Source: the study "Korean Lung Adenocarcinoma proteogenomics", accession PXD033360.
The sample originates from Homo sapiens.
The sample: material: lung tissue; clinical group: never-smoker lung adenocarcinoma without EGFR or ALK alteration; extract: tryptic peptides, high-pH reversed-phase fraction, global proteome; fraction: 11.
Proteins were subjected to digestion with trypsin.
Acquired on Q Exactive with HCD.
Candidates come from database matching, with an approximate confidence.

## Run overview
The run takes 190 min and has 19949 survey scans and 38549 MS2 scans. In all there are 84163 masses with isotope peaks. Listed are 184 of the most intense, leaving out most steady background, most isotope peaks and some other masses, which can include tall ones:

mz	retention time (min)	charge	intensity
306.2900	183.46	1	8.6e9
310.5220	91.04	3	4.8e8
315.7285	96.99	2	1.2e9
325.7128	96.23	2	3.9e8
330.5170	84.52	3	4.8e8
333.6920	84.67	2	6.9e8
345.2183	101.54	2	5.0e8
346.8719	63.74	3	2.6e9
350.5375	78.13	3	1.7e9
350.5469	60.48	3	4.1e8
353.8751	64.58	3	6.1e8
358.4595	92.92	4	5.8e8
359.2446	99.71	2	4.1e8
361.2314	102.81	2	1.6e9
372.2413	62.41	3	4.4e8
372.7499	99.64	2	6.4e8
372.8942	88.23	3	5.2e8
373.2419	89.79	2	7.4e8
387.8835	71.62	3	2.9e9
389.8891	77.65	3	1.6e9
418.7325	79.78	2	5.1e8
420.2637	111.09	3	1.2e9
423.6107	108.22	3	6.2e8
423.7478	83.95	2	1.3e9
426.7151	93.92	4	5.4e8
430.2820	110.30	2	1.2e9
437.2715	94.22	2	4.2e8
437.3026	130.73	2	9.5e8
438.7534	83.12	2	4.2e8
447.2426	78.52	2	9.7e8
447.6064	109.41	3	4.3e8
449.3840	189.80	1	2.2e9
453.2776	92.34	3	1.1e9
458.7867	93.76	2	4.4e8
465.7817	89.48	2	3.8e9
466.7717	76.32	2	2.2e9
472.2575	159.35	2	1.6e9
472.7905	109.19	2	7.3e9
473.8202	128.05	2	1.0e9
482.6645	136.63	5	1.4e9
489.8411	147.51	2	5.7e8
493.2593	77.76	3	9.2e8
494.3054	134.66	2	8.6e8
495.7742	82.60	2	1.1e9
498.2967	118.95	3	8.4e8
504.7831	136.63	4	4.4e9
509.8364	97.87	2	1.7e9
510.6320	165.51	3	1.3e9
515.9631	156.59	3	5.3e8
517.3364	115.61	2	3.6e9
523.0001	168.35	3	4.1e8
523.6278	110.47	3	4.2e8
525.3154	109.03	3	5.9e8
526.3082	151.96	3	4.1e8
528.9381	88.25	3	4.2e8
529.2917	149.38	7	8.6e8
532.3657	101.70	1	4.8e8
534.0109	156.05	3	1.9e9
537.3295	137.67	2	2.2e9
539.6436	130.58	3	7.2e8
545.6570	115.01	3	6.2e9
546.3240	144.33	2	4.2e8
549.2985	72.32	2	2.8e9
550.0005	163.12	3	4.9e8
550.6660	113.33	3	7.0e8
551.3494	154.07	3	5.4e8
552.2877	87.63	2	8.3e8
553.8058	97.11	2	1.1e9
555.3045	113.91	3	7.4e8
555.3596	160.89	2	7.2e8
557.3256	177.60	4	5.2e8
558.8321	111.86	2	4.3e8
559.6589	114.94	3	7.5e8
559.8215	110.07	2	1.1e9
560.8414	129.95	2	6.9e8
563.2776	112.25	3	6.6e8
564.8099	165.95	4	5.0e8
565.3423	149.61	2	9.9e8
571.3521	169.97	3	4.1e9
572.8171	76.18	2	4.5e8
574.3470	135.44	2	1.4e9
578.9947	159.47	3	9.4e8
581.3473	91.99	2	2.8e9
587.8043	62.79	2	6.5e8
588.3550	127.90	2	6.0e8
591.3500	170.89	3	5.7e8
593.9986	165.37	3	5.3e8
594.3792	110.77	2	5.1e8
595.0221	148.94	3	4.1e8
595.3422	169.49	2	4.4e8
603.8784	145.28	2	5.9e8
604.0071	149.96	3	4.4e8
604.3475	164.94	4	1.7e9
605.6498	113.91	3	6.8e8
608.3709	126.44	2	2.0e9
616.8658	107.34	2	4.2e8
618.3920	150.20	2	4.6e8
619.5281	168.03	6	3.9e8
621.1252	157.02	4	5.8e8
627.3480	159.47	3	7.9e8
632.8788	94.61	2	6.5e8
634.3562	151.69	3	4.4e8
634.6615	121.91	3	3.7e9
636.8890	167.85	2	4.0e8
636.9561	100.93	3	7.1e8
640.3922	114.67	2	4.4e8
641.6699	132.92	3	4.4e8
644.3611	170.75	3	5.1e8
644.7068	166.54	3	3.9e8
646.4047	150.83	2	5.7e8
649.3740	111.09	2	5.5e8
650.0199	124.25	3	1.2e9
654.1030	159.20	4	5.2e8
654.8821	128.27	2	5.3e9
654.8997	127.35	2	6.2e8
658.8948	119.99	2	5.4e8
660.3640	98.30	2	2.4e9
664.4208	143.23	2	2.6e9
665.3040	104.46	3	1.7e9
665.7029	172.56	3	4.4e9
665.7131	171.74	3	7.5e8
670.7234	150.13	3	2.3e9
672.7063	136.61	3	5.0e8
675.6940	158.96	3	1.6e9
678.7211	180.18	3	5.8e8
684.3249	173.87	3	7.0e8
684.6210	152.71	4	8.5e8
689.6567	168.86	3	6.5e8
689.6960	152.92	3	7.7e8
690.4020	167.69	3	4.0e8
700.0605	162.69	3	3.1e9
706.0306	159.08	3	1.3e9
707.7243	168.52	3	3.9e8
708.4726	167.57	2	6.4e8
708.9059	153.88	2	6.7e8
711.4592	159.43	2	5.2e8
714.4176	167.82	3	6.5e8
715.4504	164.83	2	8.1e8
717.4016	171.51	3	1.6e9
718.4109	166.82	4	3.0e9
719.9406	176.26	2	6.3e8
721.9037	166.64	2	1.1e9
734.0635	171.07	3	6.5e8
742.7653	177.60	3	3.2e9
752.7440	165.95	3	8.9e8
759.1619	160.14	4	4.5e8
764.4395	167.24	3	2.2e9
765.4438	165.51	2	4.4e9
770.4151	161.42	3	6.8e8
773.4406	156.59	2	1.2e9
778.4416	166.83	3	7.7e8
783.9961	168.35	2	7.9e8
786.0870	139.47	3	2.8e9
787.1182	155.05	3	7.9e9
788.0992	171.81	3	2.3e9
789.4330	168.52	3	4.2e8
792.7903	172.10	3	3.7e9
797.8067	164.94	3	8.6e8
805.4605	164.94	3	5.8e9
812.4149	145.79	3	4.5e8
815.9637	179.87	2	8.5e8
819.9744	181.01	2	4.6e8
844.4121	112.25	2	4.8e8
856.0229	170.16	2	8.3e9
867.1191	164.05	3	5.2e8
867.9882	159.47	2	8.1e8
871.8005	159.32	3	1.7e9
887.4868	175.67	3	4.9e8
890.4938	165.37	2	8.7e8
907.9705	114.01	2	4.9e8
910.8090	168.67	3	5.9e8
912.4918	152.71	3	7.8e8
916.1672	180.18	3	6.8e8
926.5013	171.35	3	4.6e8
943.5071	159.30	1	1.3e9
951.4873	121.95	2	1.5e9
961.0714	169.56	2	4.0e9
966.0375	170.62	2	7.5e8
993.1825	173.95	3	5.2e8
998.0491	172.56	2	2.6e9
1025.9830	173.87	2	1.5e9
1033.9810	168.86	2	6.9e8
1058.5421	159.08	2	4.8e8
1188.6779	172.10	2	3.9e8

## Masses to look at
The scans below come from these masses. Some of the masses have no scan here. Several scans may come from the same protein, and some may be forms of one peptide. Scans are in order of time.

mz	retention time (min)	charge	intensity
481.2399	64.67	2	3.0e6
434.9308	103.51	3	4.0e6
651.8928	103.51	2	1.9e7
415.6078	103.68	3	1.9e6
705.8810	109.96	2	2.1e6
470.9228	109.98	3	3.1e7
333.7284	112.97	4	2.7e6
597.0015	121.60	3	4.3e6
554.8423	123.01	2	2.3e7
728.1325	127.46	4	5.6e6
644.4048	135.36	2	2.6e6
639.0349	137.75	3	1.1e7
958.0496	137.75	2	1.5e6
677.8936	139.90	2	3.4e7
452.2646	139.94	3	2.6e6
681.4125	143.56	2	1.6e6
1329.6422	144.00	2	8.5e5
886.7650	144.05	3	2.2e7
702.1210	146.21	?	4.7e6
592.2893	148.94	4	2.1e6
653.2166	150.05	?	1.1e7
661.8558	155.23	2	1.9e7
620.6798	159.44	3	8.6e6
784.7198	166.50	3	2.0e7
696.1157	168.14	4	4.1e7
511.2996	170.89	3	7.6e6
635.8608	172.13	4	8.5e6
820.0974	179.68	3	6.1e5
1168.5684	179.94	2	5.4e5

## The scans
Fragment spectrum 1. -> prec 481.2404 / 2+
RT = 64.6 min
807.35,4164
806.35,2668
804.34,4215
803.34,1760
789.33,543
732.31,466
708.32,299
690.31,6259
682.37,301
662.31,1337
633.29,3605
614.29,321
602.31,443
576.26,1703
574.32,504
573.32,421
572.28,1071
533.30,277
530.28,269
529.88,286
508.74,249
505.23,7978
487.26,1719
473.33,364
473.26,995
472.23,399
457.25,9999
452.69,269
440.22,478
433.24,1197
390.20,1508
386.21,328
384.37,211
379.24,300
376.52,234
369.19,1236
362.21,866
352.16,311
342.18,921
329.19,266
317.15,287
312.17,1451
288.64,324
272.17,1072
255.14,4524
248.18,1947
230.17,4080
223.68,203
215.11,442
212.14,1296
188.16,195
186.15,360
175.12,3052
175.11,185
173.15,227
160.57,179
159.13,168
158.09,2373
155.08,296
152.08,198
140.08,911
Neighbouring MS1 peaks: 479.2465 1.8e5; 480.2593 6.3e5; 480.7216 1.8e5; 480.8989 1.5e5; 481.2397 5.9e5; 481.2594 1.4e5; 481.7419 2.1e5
Assigned peaks:
m/z 175.12: y1 +R
m/z 272.17: y2 +P
m/z 329.19: y3 +G
m/z 386.21: y4 +G
m/z 457.25: y5 +A
m/z 572.28: y6 +D
m/z 390.20: b1 +(tmt)-C(cam)
m/z 505.23: b2 +D
m/z 576.26: b3 +A
m/z 633.29: b4 +G
m/z 690.31: b5 +G
m/z 158.09: y1-NH3
m/z 255.14: y2-NH3
m/z 312.17: y3-NH3
m/z 369.19: y4-NH3
m/z 440.22: y5-NH3
m/z 362.21: a1
m/z 662.31: a5
m/z 472.23: precursor-H2O 2+
m/z 155.08: internal GP
m/z 230.17: tag ion
What it could be:
* (tmt)-C(cam)DAGGPR - 99%

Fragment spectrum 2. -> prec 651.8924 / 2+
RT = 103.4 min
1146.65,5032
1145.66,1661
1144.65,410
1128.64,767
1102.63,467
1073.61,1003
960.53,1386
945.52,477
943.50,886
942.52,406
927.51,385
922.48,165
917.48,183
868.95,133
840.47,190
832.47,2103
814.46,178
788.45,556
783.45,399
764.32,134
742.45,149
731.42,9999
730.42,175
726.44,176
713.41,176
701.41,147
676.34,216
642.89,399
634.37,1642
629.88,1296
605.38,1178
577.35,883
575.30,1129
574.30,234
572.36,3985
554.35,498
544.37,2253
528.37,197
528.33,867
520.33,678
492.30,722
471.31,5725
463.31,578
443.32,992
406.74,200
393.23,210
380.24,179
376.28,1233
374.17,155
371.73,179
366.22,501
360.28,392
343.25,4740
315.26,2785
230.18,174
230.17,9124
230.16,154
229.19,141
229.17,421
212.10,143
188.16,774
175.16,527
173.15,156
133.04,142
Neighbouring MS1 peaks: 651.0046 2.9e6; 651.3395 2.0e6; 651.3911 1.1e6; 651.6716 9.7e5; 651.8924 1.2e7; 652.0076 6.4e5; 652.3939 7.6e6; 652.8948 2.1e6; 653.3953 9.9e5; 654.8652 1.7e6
Assigned peaks:
m/z 376.28: y1 +K(tmt)
m/z 463.31: y2 +S
m/z 520.33: y3 +G
m/z 577.35: y4 +G
m/z 634.37: y5 +G
m/z 731.42: y6 +P
m/z 366.22: y6 2+
m/z 832.47: y7 +T
m/z 960.53: y8 +Q
m/z 343.25: b1 +(tmt)-L
m/z 471.31: b2 +Q
m/z 572.36: b3 +T
m/z 726.44: b5 +PG
m/z 783.45: b6 +G
m/z 840.47: b7 +G
m/z 927.51: b8 +S
m/z 713.41: y6-H2O
m/z 814.46: y7-H2O
m/z 942.52: y8-H2O
m/z 943.50: y8-NH3
m/z 554.35: b3-H2O
m/z 315.26: a1
m/z 443.32: a2
m/z 544.37: a3
m/z 642.89: precursor-H2O 2+
m/z 212.10: internal PGG
m/z 230.17: tag ion
What it could be:
* (tmt)-LQTPGGGSK(tmt) - 99%

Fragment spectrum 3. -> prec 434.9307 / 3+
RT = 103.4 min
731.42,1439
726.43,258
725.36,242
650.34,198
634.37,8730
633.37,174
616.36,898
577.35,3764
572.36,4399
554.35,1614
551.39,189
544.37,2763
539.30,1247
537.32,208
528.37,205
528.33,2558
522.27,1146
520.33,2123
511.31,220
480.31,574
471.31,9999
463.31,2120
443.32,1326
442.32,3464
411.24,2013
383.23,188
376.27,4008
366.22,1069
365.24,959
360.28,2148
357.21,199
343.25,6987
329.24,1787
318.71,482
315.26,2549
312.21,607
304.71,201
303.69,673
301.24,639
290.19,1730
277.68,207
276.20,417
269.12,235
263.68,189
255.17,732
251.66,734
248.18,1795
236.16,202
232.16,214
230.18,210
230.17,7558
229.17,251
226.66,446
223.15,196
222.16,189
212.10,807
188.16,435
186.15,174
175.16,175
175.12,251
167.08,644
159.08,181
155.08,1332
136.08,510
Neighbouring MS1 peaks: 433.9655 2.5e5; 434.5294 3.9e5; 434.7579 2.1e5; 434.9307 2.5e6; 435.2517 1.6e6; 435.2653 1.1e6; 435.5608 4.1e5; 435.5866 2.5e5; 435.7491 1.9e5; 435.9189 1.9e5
Same neutral mass as scan 2, in a different charge state and at about the same time. The peaks in common include scan 2's b5, y1, y2, y3, y4, y5, y6 and y6 2+.
Assigned peaks:
m/z 376.27: y1 +K(tmt)
m/z 463.31: y2 +S
m/z 232.16: y2 2+
m/z 520.33: y3 +G
m/z 577.35: y4 +G
m/z 634.37: y5 +G
m/z 731.42: y6 +P
m/z 366.22: y6 2+
m/z 343.25: b1 +(tmt)-L
m/z 471.31: b2 +Q
m/z 572.36: b3 +T
m/z 726.43: b5 +PG
m/z 223.15: y2-H2O 2+
m/z 251.66: y3-H2O 2+
m/z 616.36: y5-H2O
m/z 357.21: y6-H2O 2+
m/z 554.35: b3-H2O
m/z 315.26: a1
m/z 443.32: a2
m/z 544.37: a3
m/z 155.08: internal PG
m/z 212.10: internal PGG
m/z 269.12: internal PGGG
m/z 230.17: tag ion
What it could be:
* (tmt)-LQTPGGGSK(tmt) - 99%

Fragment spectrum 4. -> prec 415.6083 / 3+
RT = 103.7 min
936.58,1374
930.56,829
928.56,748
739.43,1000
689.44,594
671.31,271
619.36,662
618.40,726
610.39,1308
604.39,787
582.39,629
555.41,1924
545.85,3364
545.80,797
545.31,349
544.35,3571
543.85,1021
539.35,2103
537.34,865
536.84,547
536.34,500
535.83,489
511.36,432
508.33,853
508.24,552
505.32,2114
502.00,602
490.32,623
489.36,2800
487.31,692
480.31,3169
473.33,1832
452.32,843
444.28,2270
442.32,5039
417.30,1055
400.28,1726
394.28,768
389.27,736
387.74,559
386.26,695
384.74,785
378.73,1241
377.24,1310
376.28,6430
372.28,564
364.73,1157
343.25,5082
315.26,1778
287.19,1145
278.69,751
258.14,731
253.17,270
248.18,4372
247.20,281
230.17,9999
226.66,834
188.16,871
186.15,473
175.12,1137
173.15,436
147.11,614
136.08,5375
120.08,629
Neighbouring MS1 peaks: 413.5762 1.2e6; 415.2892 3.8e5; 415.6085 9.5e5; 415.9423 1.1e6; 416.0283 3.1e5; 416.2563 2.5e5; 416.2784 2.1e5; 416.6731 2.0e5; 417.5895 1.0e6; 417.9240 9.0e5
Assigned peaks:
m/z 376.28: y1 +K(tmt)
m/z 489.36: y2 +L
m/z 618.40: y3 +E
m/z 689.44: y4 +A
m/z 287.19: b1 +(tmt)-G
m/z 400.28: b2 +L
m/z 278.69: b3 2+ +R
m/z 378.73: b5 2+ +AE
m/z 539.35: b3-NH3
m/z 610.39: b4-NH3
m/z 739.43: b5-NH3
m/z 372.28: a2
m/z 230.17: tag ion
What it could be:
* (tmt)-GLRAELK(tmt) - 95%

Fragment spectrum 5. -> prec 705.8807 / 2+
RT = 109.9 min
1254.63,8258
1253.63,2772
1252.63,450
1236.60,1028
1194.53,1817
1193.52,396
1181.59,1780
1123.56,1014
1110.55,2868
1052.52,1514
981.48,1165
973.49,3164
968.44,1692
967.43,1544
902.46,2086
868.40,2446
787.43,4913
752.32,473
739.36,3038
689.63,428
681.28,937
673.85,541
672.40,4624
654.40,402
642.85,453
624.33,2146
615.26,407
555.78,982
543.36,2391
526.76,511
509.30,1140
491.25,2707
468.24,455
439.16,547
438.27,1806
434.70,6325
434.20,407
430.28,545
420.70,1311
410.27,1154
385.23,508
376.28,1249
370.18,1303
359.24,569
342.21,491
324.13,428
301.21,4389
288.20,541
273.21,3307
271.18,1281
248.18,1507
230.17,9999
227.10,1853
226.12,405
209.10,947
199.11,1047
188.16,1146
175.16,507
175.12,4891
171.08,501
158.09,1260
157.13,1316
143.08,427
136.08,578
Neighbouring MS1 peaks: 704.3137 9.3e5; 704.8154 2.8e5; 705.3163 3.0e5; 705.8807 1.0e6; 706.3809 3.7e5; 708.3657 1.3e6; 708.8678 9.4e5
Assigned peaks:
m/z 175.12: y1 +R
m/z 288.20: y2 +L
m/z 359.24: y3 +A
m/z 430.28: y4 +A
m/z 543.36: y5 +L
m/z 672.40: y6 +E
m/z 787.43: y7 +D
m/z 902.46: y8 +D
m/z 973.49: y9 +A
m/z 1110.55: y10 +H
m/z 555.78: y10 2+
m/z 301.21: b1 +(tmt)-A
m/z 438.27: b2 +H
m/z 509.30: b3 +A
m/z 624.33: b4 +D
m/z 739.36: b5 +D
m/z 370.18: b5 2+
m/z 868.40: b6 +E
m/z 434.70: b6 2+
m/z 981.48: b7 +L
m/z 491.25: b7 2+
m/z 1052.52: b8 +A
m/z 526.76: b8 2+
m/z 1123.56: b9 +A
m/z 158.09: y1-NH3
m/z 271.18: y2-NH3
m/z 342.21: y3-NH3
m/z 654.40: y6-H2O
m/z 273.21: a1
m/z 410.27: a2
m/z 143.08: internal AA
m/z 209.10: internal HA
m/z 324.13: internal HAD
m/z 439.16: internal HADD
m/z 230.17: tag ion
What it could be:
* (tmt)-AHADDELAALR - 99%

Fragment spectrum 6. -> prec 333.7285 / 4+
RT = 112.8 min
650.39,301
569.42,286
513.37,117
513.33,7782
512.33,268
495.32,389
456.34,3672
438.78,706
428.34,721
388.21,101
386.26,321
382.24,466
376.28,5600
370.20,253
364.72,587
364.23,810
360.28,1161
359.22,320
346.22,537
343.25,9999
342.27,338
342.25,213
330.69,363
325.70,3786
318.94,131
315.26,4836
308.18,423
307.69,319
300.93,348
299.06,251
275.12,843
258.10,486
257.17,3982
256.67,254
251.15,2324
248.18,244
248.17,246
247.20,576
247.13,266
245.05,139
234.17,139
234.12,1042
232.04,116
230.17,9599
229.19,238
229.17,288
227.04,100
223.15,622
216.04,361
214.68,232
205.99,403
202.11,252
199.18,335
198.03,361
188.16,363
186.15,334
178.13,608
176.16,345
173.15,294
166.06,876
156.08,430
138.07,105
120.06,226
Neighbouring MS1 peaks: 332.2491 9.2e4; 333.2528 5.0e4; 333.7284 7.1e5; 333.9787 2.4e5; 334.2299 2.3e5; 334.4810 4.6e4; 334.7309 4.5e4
Assigned peaks:
m/z 376.28: y1 +K(tmt)
m/z 513.33: y2 +H
m/z 257.17: y2 2+
m/z 650.39: y3 +H
m/z 325.70: y3 2+
m/z 382.24: y4 2+ +L
m/z 438.78: y5 2+ +L
m/z 495.32: y6 2+ +I
m/z 248.17: y6 4+
m/z 343.25: b1 +(tmt)-L
m/z 456.34: b2 +I
m/z 569.42: b3 +L
m/z 315.26: a1
m/z 428.34: a2
m/z 223.15: internal LH-CO
m/z 247.13: internal HH-CO
m/z 251.15: internal LH
m/z 275.12: internal HH
m/z 364.23: internal LLH
m/z 388.21: internal LHH
m/z 230.17: tag ion
What it could be:
* (tmt)-LILLHHK(tmt) - 99%

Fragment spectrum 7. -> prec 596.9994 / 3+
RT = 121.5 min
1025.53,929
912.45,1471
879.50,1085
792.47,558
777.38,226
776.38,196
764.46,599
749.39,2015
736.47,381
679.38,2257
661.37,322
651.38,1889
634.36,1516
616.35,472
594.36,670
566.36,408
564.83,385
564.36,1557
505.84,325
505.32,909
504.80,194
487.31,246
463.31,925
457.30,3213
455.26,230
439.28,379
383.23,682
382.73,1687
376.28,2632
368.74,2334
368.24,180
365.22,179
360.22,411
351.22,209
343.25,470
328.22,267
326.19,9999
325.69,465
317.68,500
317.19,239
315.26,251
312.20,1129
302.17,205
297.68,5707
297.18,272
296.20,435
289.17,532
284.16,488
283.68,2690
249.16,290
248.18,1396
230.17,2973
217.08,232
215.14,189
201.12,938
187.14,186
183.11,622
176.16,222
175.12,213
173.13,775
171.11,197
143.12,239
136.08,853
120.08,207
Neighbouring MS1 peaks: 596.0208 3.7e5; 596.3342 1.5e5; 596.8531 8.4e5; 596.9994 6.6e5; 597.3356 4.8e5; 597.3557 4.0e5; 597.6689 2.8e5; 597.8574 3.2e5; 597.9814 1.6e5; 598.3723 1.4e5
Assigned peaks:
m/z 376.28: y1 +K(tmt)
m/z 505.32: y2 +E
m/z 634.36: y3 +E
m/z 749.39: y4 +D
m/z 912.45: y5 +Y
m/z 1025.53: y6 +L
m/z 343.25: b1 +(tmt)-I
m/z 457.30: b2 +N
m/z 594.36: b3 +H
m/z 297.68: b3 2+
m/z 651.38: b4 +G
m/z 326.19: b4 2+
m/z 764.46: b5 +I
m/z 382.73: b5 2+
m/z 439.28: b6 2+ +L
m/z 487.31: y2-H2O
m/z 616.35: y3-H2O
m/z 289.17: b3-NH3 2+
m/z 317.19: b4-H2O 2+
m/z 315.26: a1
m/z 566.36: a3
m/z 736.47: a5
m/z 143.12: internal GI-CO
m/z 171.11: internal GI
m/z 136.08: imm. Y
m/z 230.17: tag ion
What it could be:
* (tmt)-INHGILYDEEK(tmt) - 99%

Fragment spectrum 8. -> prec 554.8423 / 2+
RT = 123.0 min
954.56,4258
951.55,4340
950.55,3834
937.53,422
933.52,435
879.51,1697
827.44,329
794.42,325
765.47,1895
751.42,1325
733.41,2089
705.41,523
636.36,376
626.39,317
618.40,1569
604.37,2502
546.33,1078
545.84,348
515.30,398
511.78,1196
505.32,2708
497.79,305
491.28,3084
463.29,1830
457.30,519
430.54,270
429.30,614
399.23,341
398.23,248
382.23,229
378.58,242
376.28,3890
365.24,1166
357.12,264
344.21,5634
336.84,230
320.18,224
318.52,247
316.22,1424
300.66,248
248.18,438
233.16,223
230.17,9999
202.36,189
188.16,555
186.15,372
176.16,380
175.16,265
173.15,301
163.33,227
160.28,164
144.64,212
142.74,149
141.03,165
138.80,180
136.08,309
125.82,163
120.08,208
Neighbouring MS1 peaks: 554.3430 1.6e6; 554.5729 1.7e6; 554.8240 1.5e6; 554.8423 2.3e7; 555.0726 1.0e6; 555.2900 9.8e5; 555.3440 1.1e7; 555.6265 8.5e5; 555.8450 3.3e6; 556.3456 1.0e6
Assigned peaks: none made
What it could be: none found

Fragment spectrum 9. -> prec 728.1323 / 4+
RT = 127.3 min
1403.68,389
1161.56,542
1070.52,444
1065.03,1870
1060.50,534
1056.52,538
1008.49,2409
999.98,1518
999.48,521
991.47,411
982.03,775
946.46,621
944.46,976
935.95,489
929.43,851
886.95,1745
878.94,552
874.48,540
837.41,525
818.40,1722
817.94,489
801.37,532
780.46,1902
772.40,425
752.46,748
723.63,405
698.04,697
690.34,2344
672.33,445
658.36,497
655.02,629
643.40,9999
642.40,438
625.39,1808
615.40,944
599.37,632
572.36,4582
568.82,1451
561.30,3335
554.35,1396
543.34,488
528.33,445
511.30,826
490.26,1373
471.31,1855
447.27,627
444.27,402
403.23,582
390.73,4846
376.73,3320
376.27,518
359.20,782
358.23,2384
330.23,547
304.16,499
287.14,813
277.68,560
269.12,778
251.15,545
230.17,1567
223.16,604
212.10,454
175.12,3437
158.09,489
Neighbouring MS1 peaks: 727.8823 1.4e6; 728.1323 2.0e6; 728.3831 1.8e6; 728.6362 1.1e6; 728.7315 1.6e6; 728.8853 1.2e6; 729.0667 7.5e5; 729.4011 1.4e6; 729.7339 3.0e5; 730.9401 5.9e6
Assigned peaks:
m/z 175.12: y1 +R
m/z 304.16: y2 +E
m/z 403.23: y3 +V
m/z 490.26: y4 +S
m/z 561.30: y5 +A
m/z 690.34: y6 +E
m/z 818.40: y7 +Q
m/z 946.46: y8 +Q
m/z 1060.50: y9 +N
m/z 1161.56: y10 +T
m/z 1403.68: y12 +EL
m/z 837.41: y14 2+ +NR
m/z 886.95: y15 2+ +V
m/z 944.46: y16 2+ +D
m/z 1008.49: y17 2+ +Q
m/z 1065.03: y18 2+ +L
m/z 358.23: b1 +(tmt)-Q
m/z 471.31: b2 +L
m/z 572.36: b3 +T
m/z 643.40: b4 +A
m/z 780.46: b5 +H
m/z 390.73: b5 2+
m/z 447.27: b6 2+ +L
m/z 511.30: b7 2+ +Q
m/z 568.82: b8 2+ +D
m/z 817.94: b12 2+
m/z 874.48: b13 2+ +L
m/z 982.03: b15 2+ +TN
m/z 655.02: b15 3+
m/z 158.09: y1-NH3
m/z 287.14: y2-NH3
m/z 672.33: y6-H2O
m/z 801.37: y7-NH3
m/z 929.43: y8-NH3
m/z 935.95: y16-NH3 2+
m/z 999.48: y17-H2O 2+
m/z 999.98: y17-NH3 2+
m/z 1056.52: y18-NH3 2+
m/z 554.35: b3-H2O
m/z 625.39: b4-H2O
m/z 330.23: a1
m/z 615.40: a4
m/z 752.46: a5
m/z 723.63: precursor-NH3 4+
m/z 223.16: internal HL-CO
m/z 251.15: internal HL
m/z 230.17: tag ion
What it could be:
* (tmt)-QLTAHLQDVNRELTNQQEASVER at M+1 - 99%

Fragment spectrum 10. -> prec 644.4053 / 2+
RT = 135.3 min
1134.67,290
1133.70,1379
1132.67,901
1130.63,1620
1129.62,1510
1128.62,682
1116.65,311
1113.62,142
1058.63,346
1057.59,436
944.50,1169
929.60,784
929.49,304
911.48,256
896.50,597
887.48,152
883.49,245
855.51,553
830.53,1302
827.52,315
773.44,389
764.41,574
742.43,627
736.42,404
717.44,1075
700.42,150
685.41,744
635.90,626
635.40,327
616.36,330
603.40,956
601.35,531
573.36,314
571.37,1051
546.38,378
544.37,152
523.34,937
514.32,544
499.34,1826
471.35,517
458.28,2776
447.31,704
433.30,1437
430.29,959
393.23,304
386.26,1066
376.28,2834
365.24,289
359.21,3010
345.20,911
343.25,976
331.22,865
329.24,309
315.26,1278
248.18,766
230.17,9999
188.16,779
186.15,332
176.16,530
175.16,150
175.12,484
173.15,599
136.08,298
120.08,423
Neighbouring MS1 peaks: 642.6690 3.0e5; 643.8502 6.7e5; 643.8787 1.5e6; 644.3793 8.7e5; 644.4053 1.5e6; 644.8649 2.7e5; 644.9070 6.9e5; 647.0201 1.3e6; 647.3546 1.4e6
Assigned peaks:
m/z 376.28: y1 +K(tmt)
m/z 433.30: y2 +G
m/z 546.38: y3 +L
m/z 603.40: y4 +G
m/z 717.44: y5 +N
m/z 830.53: y6 +L
m/z 929.60: y7 +V
m/z 359.21: b1 +(tmt)-E
m/z 458.28: b2 +V
m/z 571.37: b3 +L
m/z 685.41: b4 +N
m/z 742.43: b5 +G
m/z 855.51: b6 +L
m/z 700.42: y5-NH3
m/z 331.22: a1
m/z 430.29: a2
m/z 827.52: a6
m/z 635.40: precursor-H2O 2+
m/z 635.90: precursor-NH3 2+
m/z 230.17: tag ion
What it could be:
* (tmt)-EVLNGLGK(tmt) - 99%
Another precursor seems to contribute: (tmt)-IGNSYFK(tmt) (2+), giving b3 514.32, y2 523.34, b4 601.35, b5 764.41, y4 773.44, y5 887.48, b6 911.48, y6 944.50

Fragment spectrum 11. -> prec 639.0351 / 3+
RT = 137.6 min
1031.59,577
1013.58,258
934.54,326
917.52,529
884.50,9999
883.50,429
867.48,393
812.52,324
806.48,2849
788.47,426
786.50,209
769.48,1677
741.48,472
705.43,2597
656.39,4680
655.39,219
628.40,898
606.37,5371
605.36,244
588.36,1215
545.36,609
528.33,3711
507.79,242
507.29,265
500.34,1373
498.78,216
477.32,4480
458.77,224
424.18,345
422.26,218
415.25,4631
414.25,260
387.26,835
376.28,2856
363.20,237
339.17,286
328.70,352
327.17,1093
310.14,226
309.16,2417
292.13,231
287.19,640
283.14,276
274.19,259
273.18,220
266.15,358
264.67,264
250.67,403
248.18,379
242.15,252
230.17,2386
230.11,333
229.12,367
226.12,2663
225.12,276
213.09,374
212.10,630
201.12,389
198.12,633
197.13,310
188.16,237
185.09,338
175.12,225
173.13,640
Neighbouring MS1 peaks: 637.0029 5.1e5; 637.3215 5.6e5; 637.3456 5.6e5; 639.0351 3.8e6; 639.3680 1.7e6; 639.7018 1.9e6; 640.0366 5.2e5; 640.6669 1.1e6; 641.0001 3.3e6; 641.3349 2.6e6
Assigned peaks:
m/z 376.28: y1 +K(tmt)
m/z 477.32: y2 +T
m/z 606.37: y3 +E
m/z 705.43: y4 +V
m/z 806.48: y5 +T
m/z 934.54: y6 +Q
m/z 1031.59: y7 +P
m/z 287.19: b1 +(tmt)-G
m/z 415.25: b2 +Q
m/z 528.33: b3 +I
m/z 656.39: b4 +Q
m/z 769.48: b5 +L
m/z 884.50: b6 +D
m/z 588.36: y3-H2O
m/z 788.47: y5-H2O
m/z 917.52: y6-NH3
m/z 458.77: y6-H2O 2+
m/z 1013.58: y7-H2O
m/z 507.29: y7-H2O 2+
m/z 507.79: y7-NH3 2+
m/z 867.48: b6-NH3
m/z 387.26: a2
m/z 500.34: a3
m/z 628.40: a4
m/z 741.48: a5
m/z 173.13: internal TV-CO
m/z 185.09: internal DP-CO
m/z 198.12: internal PQ-CO
m/z 201.12: internal TV
m/z 212.10: internal QT-H2O
m/z 213.09: internal DP
m/z 226.12: internal PQ
m/z 229.12: internal LD
m/z 230.11: internal QT
m/z 242.15: internal QI
m/z 309.16: internal PQT-H2O
m/z 327.17: internal PQT
m/z 230.17: tag ion
What it could be:
* (tmt)-GQIQLDPQTVETK(tmt) - 99%

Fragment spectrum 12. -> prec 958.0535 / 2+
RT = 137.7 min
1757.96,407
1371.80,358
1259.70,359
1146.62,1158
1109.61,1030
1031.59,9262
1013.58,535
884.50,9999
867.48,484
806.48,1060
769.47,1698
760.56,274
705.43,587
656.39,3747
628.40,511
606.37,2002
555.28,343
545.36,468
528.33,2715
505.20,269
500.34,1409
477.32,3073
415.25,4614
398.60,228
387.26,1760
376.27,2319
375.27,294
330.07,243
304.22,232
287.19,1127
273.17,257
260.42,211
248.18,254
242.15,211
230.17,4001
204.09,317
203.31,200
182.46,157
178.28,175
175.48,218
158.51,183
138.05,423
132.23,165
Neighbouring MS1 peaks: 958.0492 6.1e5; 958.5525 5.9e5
The same neutral mass as scan 11, at another charge and at about the same time. Shared peaks include scan 11's b5, b6, y1, y2, y3, y4, y5 and y7.
Assigned peaks:
m/z 376.27: y1 +K(tmt)
m/z 477.32: y2 +T
m/z 606.37: y3 +E
m/z 705.43: y4 +V
m/z 806.48: y5 +T
m/z 1031.59: y7 +PQ
m/z 1146.62: y8 +D
m/z 1259.70: y9 +L
m/z 287.19: b1 +(tmt)-G
m/z 415.25: b2 +Q
m/z 528.33: b3 +I
m/z 656.39: b4 +Q
m/z 769.47: b5 +L
m/z 884.50: b6 +D
m/z 1109.61: b8 +PQ
m/z 1013.58: y7-H2O
m/z 867.48: b6-NH3
m/z 387.26: a2
m/z 500.34: a3
m/z 628.40: a4
m/z 242.15: internal QI
m/z 555.28: internal PQTVE
m/z 230.17: tag ion
What it could be:
* (tmt)-GQIQLDPQTVETK(tmt) - 90%

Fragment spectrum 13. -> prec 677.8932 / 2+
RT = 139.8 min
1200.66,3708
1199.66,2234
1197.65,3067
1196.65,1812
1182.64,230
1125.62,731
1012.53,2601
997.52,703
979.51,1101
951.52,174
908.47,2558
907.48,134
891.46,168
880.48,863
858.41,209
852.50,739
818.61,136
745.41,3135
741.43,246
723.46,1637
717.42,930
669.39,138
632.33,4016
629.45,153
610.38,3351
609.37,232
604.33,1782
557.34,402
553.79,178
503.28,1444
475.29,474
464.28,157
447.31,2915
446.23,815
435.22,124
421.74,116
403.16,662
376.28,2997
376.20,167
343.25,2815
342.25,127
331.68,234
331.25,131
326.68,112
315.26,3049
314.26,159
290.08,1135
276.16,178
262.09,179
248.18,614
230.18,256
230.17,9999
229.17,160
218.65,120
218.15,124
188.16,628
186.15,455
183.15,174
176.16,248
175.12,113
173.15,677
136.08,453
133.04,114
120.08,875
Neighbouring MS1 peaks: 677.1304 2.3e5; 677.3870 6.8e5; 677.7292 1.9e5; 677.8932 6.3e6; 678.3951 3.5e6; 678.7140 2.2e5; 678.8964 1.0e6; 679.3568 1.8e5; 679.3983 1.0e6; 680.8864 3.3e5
Assigned peaks:
m/z 376.28: y1 +K(tmt)
m/z 447.31: y2 +A
m/z 610.38: y3 +Y
m/z 723.46: y4 +L
m/z 852.50: y5 +E
m/z 1012.53: y6 +C(cam)
m/z 343.25: b1 +(tmt)-I
m/z 503.28: b2 +C(cam)
m/z 632.33: b3 +E
m/z 745.41: b4 +L
m/z 908.47: b5 +Y
m/z 979.51: b6 +A
m/z 315.26: a1
m/z 475.29: a2
m/z 604.33: a3
m/z 717.42: a4
m/z 880.48: a5
m/z 951.52: a6
m/z 262.09: internal C(cam)E-CO
m/z 290.08: internal C(cam)E
m/z 403.16: internal C(cam)EL
m/z 133.04: imm. C(cam)
m/z 136.08: imm. Y
m/z 230.17: tag ion
What it could be:
* (tmt)-IC(cam)ELYAK(tmt) - 75%
* (tmt)-LC(cam)ELYAK(tmt) - 20%
Mass alone cannot separate the I and L versions.

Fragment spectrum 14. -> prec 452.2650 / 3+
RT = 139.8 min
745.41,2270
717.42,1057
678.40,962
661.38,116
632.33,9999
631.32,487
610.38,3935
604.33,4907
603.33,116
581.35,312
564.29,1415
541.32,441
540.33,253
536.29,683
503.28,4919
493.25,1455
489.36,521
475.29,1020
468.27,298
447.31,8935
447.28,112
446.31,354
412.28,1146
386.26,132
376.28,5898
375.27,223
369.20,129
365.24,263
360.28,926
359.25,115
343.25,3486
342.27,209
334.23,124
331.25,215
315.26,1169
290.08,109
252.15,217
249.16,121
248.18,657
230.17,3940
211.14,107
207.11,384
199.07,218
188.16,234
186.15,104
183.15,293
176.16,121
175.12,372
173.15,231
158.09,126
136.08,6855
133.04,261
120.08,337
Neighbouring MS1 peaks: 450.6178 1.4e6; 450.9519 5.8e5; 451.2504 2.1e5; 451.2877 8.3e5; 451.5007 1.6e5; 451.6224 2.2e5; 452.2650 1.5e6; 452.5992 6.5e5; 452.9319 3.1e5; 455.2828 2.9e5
Assigned peaks:
m/z 376.28: y1 +K(tmt)
m/z 447.31: y2 +A
m/z 610.38: y3 +Y
m/z 343.25: b1 +(tmt)-I
m/z 503.28: b2 +C(cam)
m/z 632.33: b3 +E
m/z 745.41: b4 +L
m/z 359.25: y1-NH3
m/z 315.26: a1
m/z 475.29: a2
m/z 604.33: a3
m/z 717.42: a4
m/z 290.08: internal C(cam)E
m/z 133.04: imm. C(cam)
m/z 136.08: imm. Y
m/z 230.17: tag ion
What it could be:
* (tmt)-IC(cam)ELYAK(tmt) - 75%
* (tmt)-LC(cam)ELYAK(tmt) - 20%
Mass alone cannot separate the I and L versions.

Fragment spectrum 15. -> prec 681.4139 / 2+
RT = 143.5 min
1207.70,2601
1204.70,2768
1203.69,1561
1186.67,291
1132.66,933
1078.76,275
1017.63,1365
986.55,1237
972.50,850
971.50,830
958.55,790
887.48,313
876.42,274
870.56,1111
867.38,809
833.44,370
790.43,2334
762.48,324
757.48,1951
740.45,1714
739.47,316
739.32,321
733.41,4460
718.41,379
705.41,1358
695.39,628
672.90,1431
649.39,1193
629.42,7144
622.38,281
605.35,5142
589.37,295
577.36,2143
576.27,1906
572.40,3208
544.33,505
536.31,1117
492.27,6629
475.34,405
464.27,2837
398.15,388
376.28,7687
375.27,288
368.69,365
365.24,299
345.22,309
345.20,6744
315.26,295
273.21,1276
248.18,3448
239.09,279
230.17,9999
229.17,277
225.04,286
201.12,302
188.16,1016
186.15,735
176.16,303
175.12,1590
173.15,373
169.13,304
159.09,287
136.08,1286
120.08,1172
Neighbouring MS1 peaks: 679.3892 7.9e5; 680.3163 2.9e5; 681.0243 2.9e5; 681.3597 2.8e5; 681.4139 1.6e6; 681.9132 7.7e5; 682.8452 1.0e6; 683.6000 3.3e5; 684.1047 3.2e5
Assigned peaks:
m/z 376.28: y1 +K(tmt)
m/z 475.34: y2 +V
m/z 572.40: y3 +P
m/z 629.42: y4 +G
m/z 757.48: y5 +Q
m/z 870.56: y6 +L
m/z 1017.63: y7 +F
m/z 345.20: b1 +(tmt)-D
m/z 492.27: b2 +F
m/z 605.35: b3 +L
m/z 733.41: b4 +Q
m/z 790.43: b5 +G
m/z 887.48: b6 +P
m/z 986.55: b7 +V
m/z 740.45: y5-NH3
m/z 464.27: a2
m/z 577.36: a3
m/z 705.41: a4
m/z 958.55: a7
m/z 672.90: precursor-NH3 2+
m/z 120.08: imm. F
m/z 230.17: tag ion
What it could be:
* (tmt)-DFLQGPVK(tmt) - 99%

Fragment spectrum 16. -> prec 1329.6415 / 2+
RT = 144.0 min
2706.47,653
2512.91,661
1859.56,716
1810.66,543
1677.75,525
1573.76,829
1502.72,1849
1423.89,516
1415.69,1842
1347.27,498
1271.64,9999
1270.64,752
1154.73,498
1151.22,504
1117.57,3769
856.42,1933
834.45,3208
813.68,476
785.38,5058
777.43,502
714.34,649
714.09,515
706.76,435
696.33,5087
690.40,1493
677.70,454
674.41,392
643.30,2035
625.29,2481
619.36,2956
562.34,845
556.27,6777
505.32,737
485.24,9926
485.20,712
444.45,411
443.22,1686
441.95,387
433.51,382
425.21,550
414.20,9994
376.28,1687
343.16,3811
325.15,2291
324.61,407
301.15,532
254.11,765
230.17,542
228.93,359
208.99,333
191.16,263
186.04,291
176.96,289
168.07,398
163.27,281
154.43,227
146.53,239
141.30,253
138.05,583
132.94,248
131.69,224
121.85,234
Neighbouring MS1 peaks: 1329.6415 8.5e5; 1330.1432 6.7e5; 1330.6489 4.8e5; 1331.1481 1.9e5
Assigned peaks:
m/z 376.28: y1 +K(tmt)
m/z 505.32: y2 +E
m/z 562.34: y3 +G
m/z 619.36: y4 +G
m/z 690.40: y5 +A
m/z 777.43: y6 +S
m/z 834.45: y7 +G
m/z 1117.57: y10 +PGE
m/z 1271.64: y12 +PG
m/z 1415.69: y14 +GS
m/z 1502.72: y15 +S
m/z 1573.76: y16 +A
m/z 343.16: b4
m/z 414.20: b5 +A
m/z 485.24: b6 +A
m/z 556.27: b7 +A
m/z 643.30: b8 +S
m/z 714.34: b9 +A
m/z 785.38: b10 +A
m/z 856.42: b11 +A
m/z 254.11: b3-H2O
m/z 325.15: b4-H2O
m/z 625.29: b8-H2O
m/z 696.33: b9-H2O
m/z 301.15: internal ASAA
m/z 230.17: tag ion
What it could be:
* (ac)-AASAAAASAAAASAASGSPGPGEGSAGGEK(tmt) - 99%

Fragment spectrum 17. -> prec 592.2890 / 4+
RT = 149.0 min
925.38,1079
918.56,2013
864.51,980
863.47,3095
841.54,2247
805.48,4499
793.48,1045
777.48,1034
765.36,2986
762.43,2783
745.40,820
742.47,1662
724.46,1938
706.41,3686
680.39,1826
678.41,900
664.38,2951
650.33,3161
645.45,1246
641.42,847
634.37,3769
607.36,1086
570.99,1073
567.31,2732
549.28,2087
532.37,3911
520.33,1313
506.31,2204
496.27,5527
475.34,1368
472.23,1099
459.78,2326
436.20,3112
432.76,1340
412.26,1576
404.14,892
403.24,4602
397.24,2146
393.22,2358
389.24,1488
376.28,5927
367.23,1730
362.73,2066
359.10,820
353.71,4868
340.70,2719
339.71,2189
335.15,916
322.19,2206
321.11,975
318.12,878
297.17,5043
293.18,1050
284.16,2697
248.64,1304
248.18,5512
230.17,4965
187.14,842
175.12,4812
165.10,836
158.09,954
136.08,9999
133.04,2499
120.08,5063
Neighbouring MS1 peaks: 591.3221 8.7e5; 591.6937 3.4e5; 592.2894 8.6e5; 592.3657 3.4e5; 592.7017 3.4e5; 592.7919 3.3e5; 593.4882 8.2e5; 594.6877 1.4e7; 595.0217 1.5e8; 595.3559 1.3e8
Assigned peaks:
m/z 175.12: y1 +R
m/z 335.15: y2 +C(cam)
m/z 436.20: y3 +T
m/z 549.28: y4 +L
m/z 650.33: y5 +T
m/z 765.36: y6 +D
m/z 925.38: y7 +C(cam)
m/z 367.23: b1 +(tmt)-H
m/z 496.27: b2 +E
m/z 248.64: b2 2+
m/z 297.17: b3 2+ +P
m/z 706.41: b4 +L
m/z 353.71: b4 2+
m/z 805.48: b5 +V
m/z 403.24: b5 2+
m/z 918.56: b6 +L
m/z 459.78: b6 2+
m/z 158.09: y1-NH3
m/z 318.12: y2-NH3
m/z 678.41: a4
m/z 777.48: a5
m/z 120.08: imm. F
m/z 133.04: imm. C(cam)
m/z 230.17: tag ion
What it could be:
* (tmt)-HEPLVLFC(cam)ESC(cam)DTLTC(cam)R - 90%

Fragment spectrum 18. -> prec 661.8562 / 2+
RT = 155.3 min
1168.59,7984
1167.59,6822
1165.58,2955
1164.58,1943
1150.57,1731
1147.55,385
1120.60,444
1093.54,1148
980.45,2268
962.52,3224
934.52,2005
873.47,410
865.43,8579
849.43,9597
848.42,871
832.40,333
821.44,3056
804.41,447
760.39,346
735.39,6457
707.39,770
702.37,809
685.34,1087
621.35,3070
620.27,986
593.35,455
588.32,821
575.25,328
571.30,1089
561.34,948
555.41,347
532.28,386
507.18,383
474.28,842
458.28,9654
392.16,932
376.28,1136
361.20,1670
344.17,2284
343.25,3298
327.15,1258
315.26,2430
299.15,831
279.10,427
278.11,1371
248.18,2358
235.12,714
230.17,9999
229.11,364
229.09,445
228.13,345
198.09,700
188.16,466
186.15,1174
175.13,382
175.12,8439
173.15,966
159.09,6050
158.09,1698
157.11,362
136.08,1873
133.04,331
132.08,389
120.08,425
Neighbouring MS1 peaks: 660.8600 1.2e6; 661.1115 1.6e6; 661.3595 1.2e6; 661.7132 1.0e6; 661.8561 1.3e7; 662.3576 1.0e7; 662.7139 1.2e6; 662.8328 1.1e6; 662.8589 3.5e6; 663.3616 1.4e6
Assigned peaks:
m/z 175.12: y1 +R
m/z 361.20: y2 +W
m/z 474.28: y3 +L
m/z 588.32: y4 +N
m/z 702.37: y5 +N
m/z 865.43: y6 +Y
m/z 980.45: y7 +D
m/z 343.25: b1 +(tmt)-L
m/z 458.28: b2 +D
m/z 621.35: b3 +Y
m/z 735.39: b4 +N
m/z 849.43: b5 +N
m/z 962.52: b6 +L
m/z 157.11: y1-H2O
m/z 158.09: y1-NH3
m/z 344.17: y2-NH3
m/z 571.30: y4-NH3
m/z 685.34: y5-NH3
m/z 832.40: b5-NH3
m/z 315.26: a1
m/z 593.35: a3
m/z 707.39: a4
m/z 821.44: a5
m/z 934.52: a6
m/z 228.13: internal NL
m/z 229.09: internal NN
m/z 278.11: internal YN
m/z 279.10: internal DY
m/z 392.16: internal YNN
m/z 507.18: internal DYNN
m/z 136.08: imm. Y
m/z 159.09: imm. W
m/z 230.17: tag ion
What it could be:
* (tmt)-LDYNNLWR - 99%

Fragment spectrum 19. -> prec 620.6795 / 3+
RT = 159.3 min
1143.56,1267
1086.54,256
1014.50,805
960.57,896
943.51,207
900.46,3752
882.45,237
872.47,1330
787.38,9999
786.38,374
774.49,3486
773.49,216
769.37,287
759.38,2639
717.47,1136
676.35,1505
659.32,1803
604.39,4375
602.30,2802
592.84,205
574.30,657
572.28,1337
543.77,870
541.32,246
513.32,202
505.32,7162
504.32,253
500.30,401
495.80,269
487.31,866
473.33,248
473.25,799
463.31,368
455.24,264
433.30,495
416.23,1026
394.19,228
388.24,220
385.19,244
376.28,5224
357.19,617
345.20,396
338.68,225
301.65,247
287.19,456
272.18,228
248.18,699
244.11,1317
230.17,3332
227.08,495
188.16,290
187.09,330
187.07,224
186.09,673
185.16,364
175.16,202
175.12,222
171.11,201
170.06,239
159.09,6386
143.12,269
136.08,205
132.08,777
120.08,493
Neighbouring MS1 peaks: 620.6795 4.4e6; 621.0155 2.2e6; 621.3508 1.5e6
Assigned peaks:
m/z 376.28: y1 +K(tmt)
m/z 505.32: y2 +E
m/z 604.39: y3 +V
m/z 717.47: y4 +L
m/z 774.49: y5 +G
m/z 960.57: y6 +W
m/z 287.19: b1 +(tmt)-G
m/z 416.23: b2 +E
m/z 473.25: b3 +G
m/z 602.30: b4 +E
m/z 659.32: b5 +G
m/z 787.38: b6 +Q
m/z 900.46: b7 +I
m/z 1086.54: b8 +W
m/z 1143.56: b9 +G
m/z 487.31: y2-H2O
m/z 592.84: y8-NH3 2+
m/z 455.24: b3-H2O
m/z 769.37: b6-H2O
m/z 882.45: b7-H2O
m/z 388.24: a2
m/z 574.30: a4
m/z 759.38: a6
m/z 872.47: a7
m/z 143.12: internal GL-CO
m/z 171.11: internal GL
m/z 186.09: internal GQ
m/z 187.07: internal EG
m/z 244.11: internal WG
m/z 357.19: internal IWG
m/z 159.09: imm. W
m/z 230.17: tag ion
What it could be:
* (tmt)-GEGEGQIWGLVEK(tmt) - 99%

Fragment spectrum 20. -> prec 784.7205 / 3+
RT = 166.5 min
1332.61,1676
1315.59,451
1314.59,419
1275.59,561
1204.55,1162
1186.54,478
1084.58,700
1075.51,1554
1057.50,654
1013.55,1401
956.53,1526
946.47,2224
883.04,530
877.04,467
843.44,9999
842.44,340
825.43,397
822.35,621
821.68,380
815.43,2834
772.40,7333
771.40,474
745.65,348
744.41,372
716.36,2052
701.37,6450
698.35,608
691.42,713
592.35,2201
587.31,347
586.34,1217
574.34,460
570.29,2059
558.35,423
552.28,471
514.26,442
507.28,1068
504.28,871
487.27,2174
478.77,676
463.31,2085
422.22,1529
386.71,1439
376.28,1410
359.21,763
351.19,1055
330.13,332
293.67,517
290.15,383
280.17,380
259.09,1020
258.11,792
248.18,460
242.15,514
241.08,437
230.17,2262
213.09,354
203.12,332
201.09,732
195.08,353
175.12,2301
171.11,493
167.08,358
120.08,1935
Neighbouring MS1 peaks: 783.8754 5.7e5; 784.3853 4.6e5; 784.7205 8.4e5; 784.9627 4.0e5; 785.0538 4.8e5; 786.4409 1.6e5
Assigned peaks:
m/z 175.12: y1 +R
m/z 290.15: y2 +D
m/z 504.28: y4 +LT
m/z 359.21: b1 +(tmt)-E
m/z 487.27: b2 +Q
m/z 586.34: b3 +V
m/z 701.37: b4 +D
m/z 772.40: b5 +A
m/z 843.44: b6 +A
m/z 956.53: b7 +L
m/z 1013.55: b8 +G
m/z 1084.58: b9 +A
m/z 946.47: y8-CH4SO
m/z 1075.51: y9-CH4SO
m/z 1204.55: y10-CH4SO
m/z 1275.59: y11-CH4SO
m/z 1332.61: y12-CH4SO
m/z 825.43: b6-H2O
m/z 558.35: a3
m/z 744.41: a5
m/z 171.11: internal LG
m/z 201.09: internal AE
m/z 241.08: internal EE-H2O
m/z 242.15: internal ALG
m/z 258.11: internal DAA
m/z 259.09: internal EE
m/z 330.13: internal AEE
m/z 230.17: tag ion
What it could be:
* (tmt)-EQVDAALGAEEM(ox)VEMLTDR - 60%
* (tmt)-EQVDAALGAEEMVEM(ox)LTDR - 30%
Too few site-determining ions to place the modification firmly.

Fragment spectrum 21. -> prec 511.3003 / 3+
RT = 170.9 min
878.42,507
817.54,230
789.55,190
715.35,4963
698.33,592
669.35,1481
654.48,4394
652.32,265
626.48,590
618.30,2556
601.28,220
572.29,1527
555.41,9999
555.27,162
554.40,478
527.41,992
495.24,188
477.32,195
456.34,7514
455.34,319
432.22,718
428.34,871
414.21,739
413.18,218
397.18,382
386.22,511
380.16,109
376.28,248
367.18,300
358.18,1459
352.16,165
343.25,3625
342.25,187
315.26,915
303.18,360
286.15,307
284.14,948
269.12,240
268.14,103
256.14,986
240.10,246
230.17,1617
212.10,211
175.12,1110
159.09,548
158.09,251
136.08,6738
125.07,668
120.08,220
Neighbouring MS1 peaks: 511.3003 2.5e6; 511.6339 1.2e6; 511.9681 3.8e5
Assigned peaks: none made
What it could be: not identified

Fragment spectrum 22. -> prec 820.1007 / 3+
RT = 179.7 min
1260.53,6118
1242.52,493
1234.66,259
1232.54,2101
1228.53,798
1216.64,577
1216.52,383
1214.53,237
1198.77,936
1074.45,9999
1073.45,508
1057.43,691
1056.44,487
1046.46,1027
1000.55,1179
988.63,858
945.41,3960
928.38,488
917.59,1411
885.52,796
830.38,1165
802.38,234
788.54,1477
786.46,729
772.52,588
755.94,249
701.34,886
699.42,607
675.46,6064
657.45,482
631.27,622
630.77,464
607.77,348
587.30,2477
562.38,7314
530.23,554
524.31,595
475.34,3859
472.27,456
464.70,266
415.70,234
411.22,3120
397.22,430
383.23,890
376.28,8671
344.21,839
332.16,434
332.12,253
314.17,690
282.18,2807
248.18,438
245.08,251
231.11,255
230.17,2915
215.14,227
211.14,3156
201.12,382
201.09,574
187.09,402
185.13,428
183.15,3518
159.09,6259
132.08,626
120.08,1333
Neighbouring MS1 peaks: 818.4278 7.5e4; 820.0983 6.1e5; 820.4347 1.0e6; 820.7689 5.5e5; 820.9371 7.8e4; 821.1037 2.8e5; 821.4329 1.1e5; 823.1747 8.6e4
Assigned peaks:
m/z 376.28: y1 +K(tmt)
m/z 475.34: y2 +V
m/z 562.38: y3 +S
m/z 675.46: y4 +L
m/z 788.54: y5 +I
m/z 917.59: y6 +E
m/z 988.63: y7 +A
m/z 1198.77: y9 +PL
m/z 344.21: b1 +(tmt)-N
m/z 472.27: b2 +Q
m/z 587.30: b3 +D
m/z 701.34: b4 +N
m/z 830.38: b5 +E
m/z 945.41: b6 +D
m/z 1074.45: b7 +E
m/z 1260.53: b8 +W
m/z 657.45: y4-H2O
m/z 928.38: b6-NH3
m/z 1056.44: b7-H2O
m/z 1057.43: b7-NH3
m/z 1242.52: b8-H2O
m/z 802.38: a5
m/z 1046.46: a7
m/z 1232.54: a8
m/z 183.15: internal PL-CO
m/z 185.13: internal LA
m/z 201.09: internal AE
m/z 201.12: internal LS
m/z 211.14: internal PL
m/z 245.08: internal ED
m/z 282.18: internal PLA
m/z 314.17: internal LAE
m/z 397.22: internal WPL
m/z 411.22: internal PLAE
m/z 524.31: internal PLAEI
m/z 159.09: imm. W
m/z 230.17: tag ion
What it could be:
* (tmt)-NQDNEDEWPLAEILSVK(tmt) - 99%

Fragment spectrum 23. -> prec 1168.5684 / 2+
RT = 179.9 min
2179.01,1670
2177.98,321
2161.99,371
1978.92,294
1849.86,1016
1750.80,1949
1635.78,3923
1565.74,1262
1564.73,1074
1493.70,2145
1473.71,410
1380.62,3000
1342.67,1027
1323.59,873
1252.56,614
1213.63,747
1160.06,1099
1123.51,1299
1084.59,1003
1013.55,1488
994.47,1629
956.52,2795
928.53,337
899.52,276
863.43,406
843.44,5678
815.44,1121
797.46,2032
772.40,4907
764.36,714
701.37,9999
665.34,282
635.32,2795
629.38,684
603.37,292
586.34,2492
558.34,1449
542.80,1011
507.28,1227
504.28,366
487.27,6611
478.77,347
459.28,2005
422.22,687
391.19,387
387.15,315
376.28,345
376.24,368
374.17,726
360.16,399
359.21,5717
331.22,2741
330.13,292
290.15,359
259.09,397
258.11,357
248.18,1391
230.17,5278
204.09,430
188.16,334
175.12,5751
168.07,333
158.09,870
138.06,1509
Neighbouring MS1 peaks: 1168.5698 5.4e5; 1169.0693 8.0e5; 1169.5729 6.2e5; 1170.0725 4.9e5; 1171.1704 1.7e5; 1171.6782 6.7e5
Assigned peaks:
m/z 175.12: y1 +R
m/z 290.15: y2 +D
m/z 391.19: y3 +T
m/z 504.28: y4 +L
m/z 635.32: y5 +M
m/z 764.36: y6 +E
m/z 863.43: y7 +V
m/z 994.47: y8 +M
m/z 1123.51: y9 +E
m/z 1252.56: y10 +E
m/z 1323.59: y11 +A
m/z 1380.62: y12 +G
m/z 1493.70: y13 +L
m/z 1564.73: y14 +A
m/z 1635.78: y15 +A
m/z 1750.80: y16 +D
m/z 1849.86: y17 +V
m/z 359.21: b1 +(tmt)-E
m/z 487.27: b2 +Q
m/z 586.34: b3 +V
m/z 701.37: b4 +D
m/z 772.40: b5 +A
m/z 843.44: b6 +A
m/z 956.52: b7 +L
m/z 1013.55: b8 +G
m/z 1084.59: b9 +A
m/z 1213.63: b10 +E
m/z 1342.67: b11 +E
m/z 1473.71: b12 +M
m/z 158.09: y1-NH3
m/z 374.17: y3-NH3
m/z 331.22: a1
m/z 459.28: a2
m/z 558.34: a3
m/z 815.44: a6
m/z 928.53: a7
m/z 1160.06: precursor-NH3 2+
m/z 258.11: internal DAA
m/z 259.09: internal EE
m/z 330.13: internal AEE
m/z 360.16: internal EMV
m/z 387.15: internal GAEE
m/z 230.17: tag ion
m/z 1565.74: y14 iso1
What it could be:
* (tmt)-EQVDAALGAEEMVEMLTDR - 99%

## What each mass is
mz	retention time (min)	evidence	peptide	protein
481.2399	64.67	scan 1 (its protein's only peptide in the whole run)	(tmt)-C(cam)DAGGPR	THUMPD1 (rests on one peptide)
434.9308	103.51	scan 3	(tmt)-LQTPGGGSK(tmt)	NES
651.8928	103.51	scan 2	(tmt)-LQTPGGGSK(tmt)	NES
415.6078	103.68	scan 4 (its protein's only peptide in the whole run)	(tmt)-GLRAELK(tmt)	RNF40 (rests on one peptide)
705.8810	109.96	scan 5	(tmt)-AHADDELAALR	NES
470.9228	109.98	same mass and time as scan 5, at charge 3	(tmt)-AHADDELAALR	NES
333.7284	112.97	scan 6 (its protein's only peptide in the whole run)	(tmt)-LILLHHK(tmt)	ARID1A (rests on one peptide)
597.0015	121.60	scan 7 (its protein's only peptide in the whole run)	(tmt)-INHGILYDEEK(tmt)	CFHR1 (or a close relative) (rests on one peptide)
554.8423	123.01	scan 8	unknown	-
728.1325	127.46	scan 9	(tmt)-QLTAHLQDVNRELTNQQEASVER at M+1	DCTN1
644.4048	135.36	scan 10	(tmt)-EVLNGLGK(tmt)	MAOA
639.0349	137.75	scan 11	(tmt)-GQIQLDPQTVETK(tmt)	ABR
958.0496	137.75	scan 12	(tmt)-GQIQLDPQTVETK(tmt)	ABR
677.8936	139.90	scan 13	(tmt)-IC(cam)ELYAK(tmt) (I or L uncertain)	MAOA (or a close relative)
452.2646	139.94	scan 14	(tmt)-IC(cam)ELYAK(tmt) (I or L uncertain)	MAOA (or a close relative)
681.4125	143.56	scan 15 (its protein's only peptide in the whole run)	(tmt)-DFLQGPVK(tmt)	TRMT5 (rests on one peptide)
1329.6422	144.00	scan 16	(ac)-AASAAAASAAAASAASGSPGPGEGSAGGEK(tmt)	TRIM28
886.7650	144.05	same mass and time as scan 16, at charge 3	(ac)-AASAAAASAAAASAASGSPGPGEGSAGGEK(tmt)	TRIM28
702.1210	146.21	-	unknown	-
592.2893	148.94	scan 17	(tmt)-HEPLVLFC(cam)ESC(cam)DTLTC(cam)R	TRIM28
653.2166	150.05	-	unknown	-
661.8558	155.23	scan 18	(tmt)-LDYNNLWR	MAOA
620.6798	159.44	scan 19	(tmt)-GEGEGQIWGLVEK(tmt)	NES
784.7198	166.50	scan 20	(tmt)-EQVDAALGAEEM(ox)VEMLTDR (site uncertain)	DCTN1
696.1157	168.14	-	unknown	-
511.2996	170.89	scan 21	unknown	-
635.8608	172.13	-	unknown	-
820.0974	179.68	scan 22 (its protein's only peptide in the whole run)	(tmt)-NQDNEDEWPLAEILSVK(tmt)	KAT5 (rests on one peptide)
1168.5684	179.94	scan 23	(tmt)-EQVDAALGAEEMVEMLTDR	DCTN1

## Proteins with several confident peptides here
- Scans 2, 3, 5 and 19: 3 peptides of Nestin (NES, P48681). These scans cover residues 54-64, 313-321 and 495-507 of its 1621 residues.
- Scans 9, 20 and 23: 2 peptides of Dynactin subunit 1 (DCTN1, Q14203). These scans cover residues 428-446 and 522-544 of its 1278 residues.
- Scans 10, 13, 14 and 18: 3 peptides of Amine oxidase [flavin-containing] A (MAOA, P21397). These scans cover residues 122-129, 373-379 and 458-465 of its 527 residues. 1 of the peptides could also come from a close relative.
- Scans 16 and 17: 2 peptides of Transcription intermediary factor 1-beta (TRIM28, Q13263). These scans cover residues 2-31 and 214-230 of its 835 residues.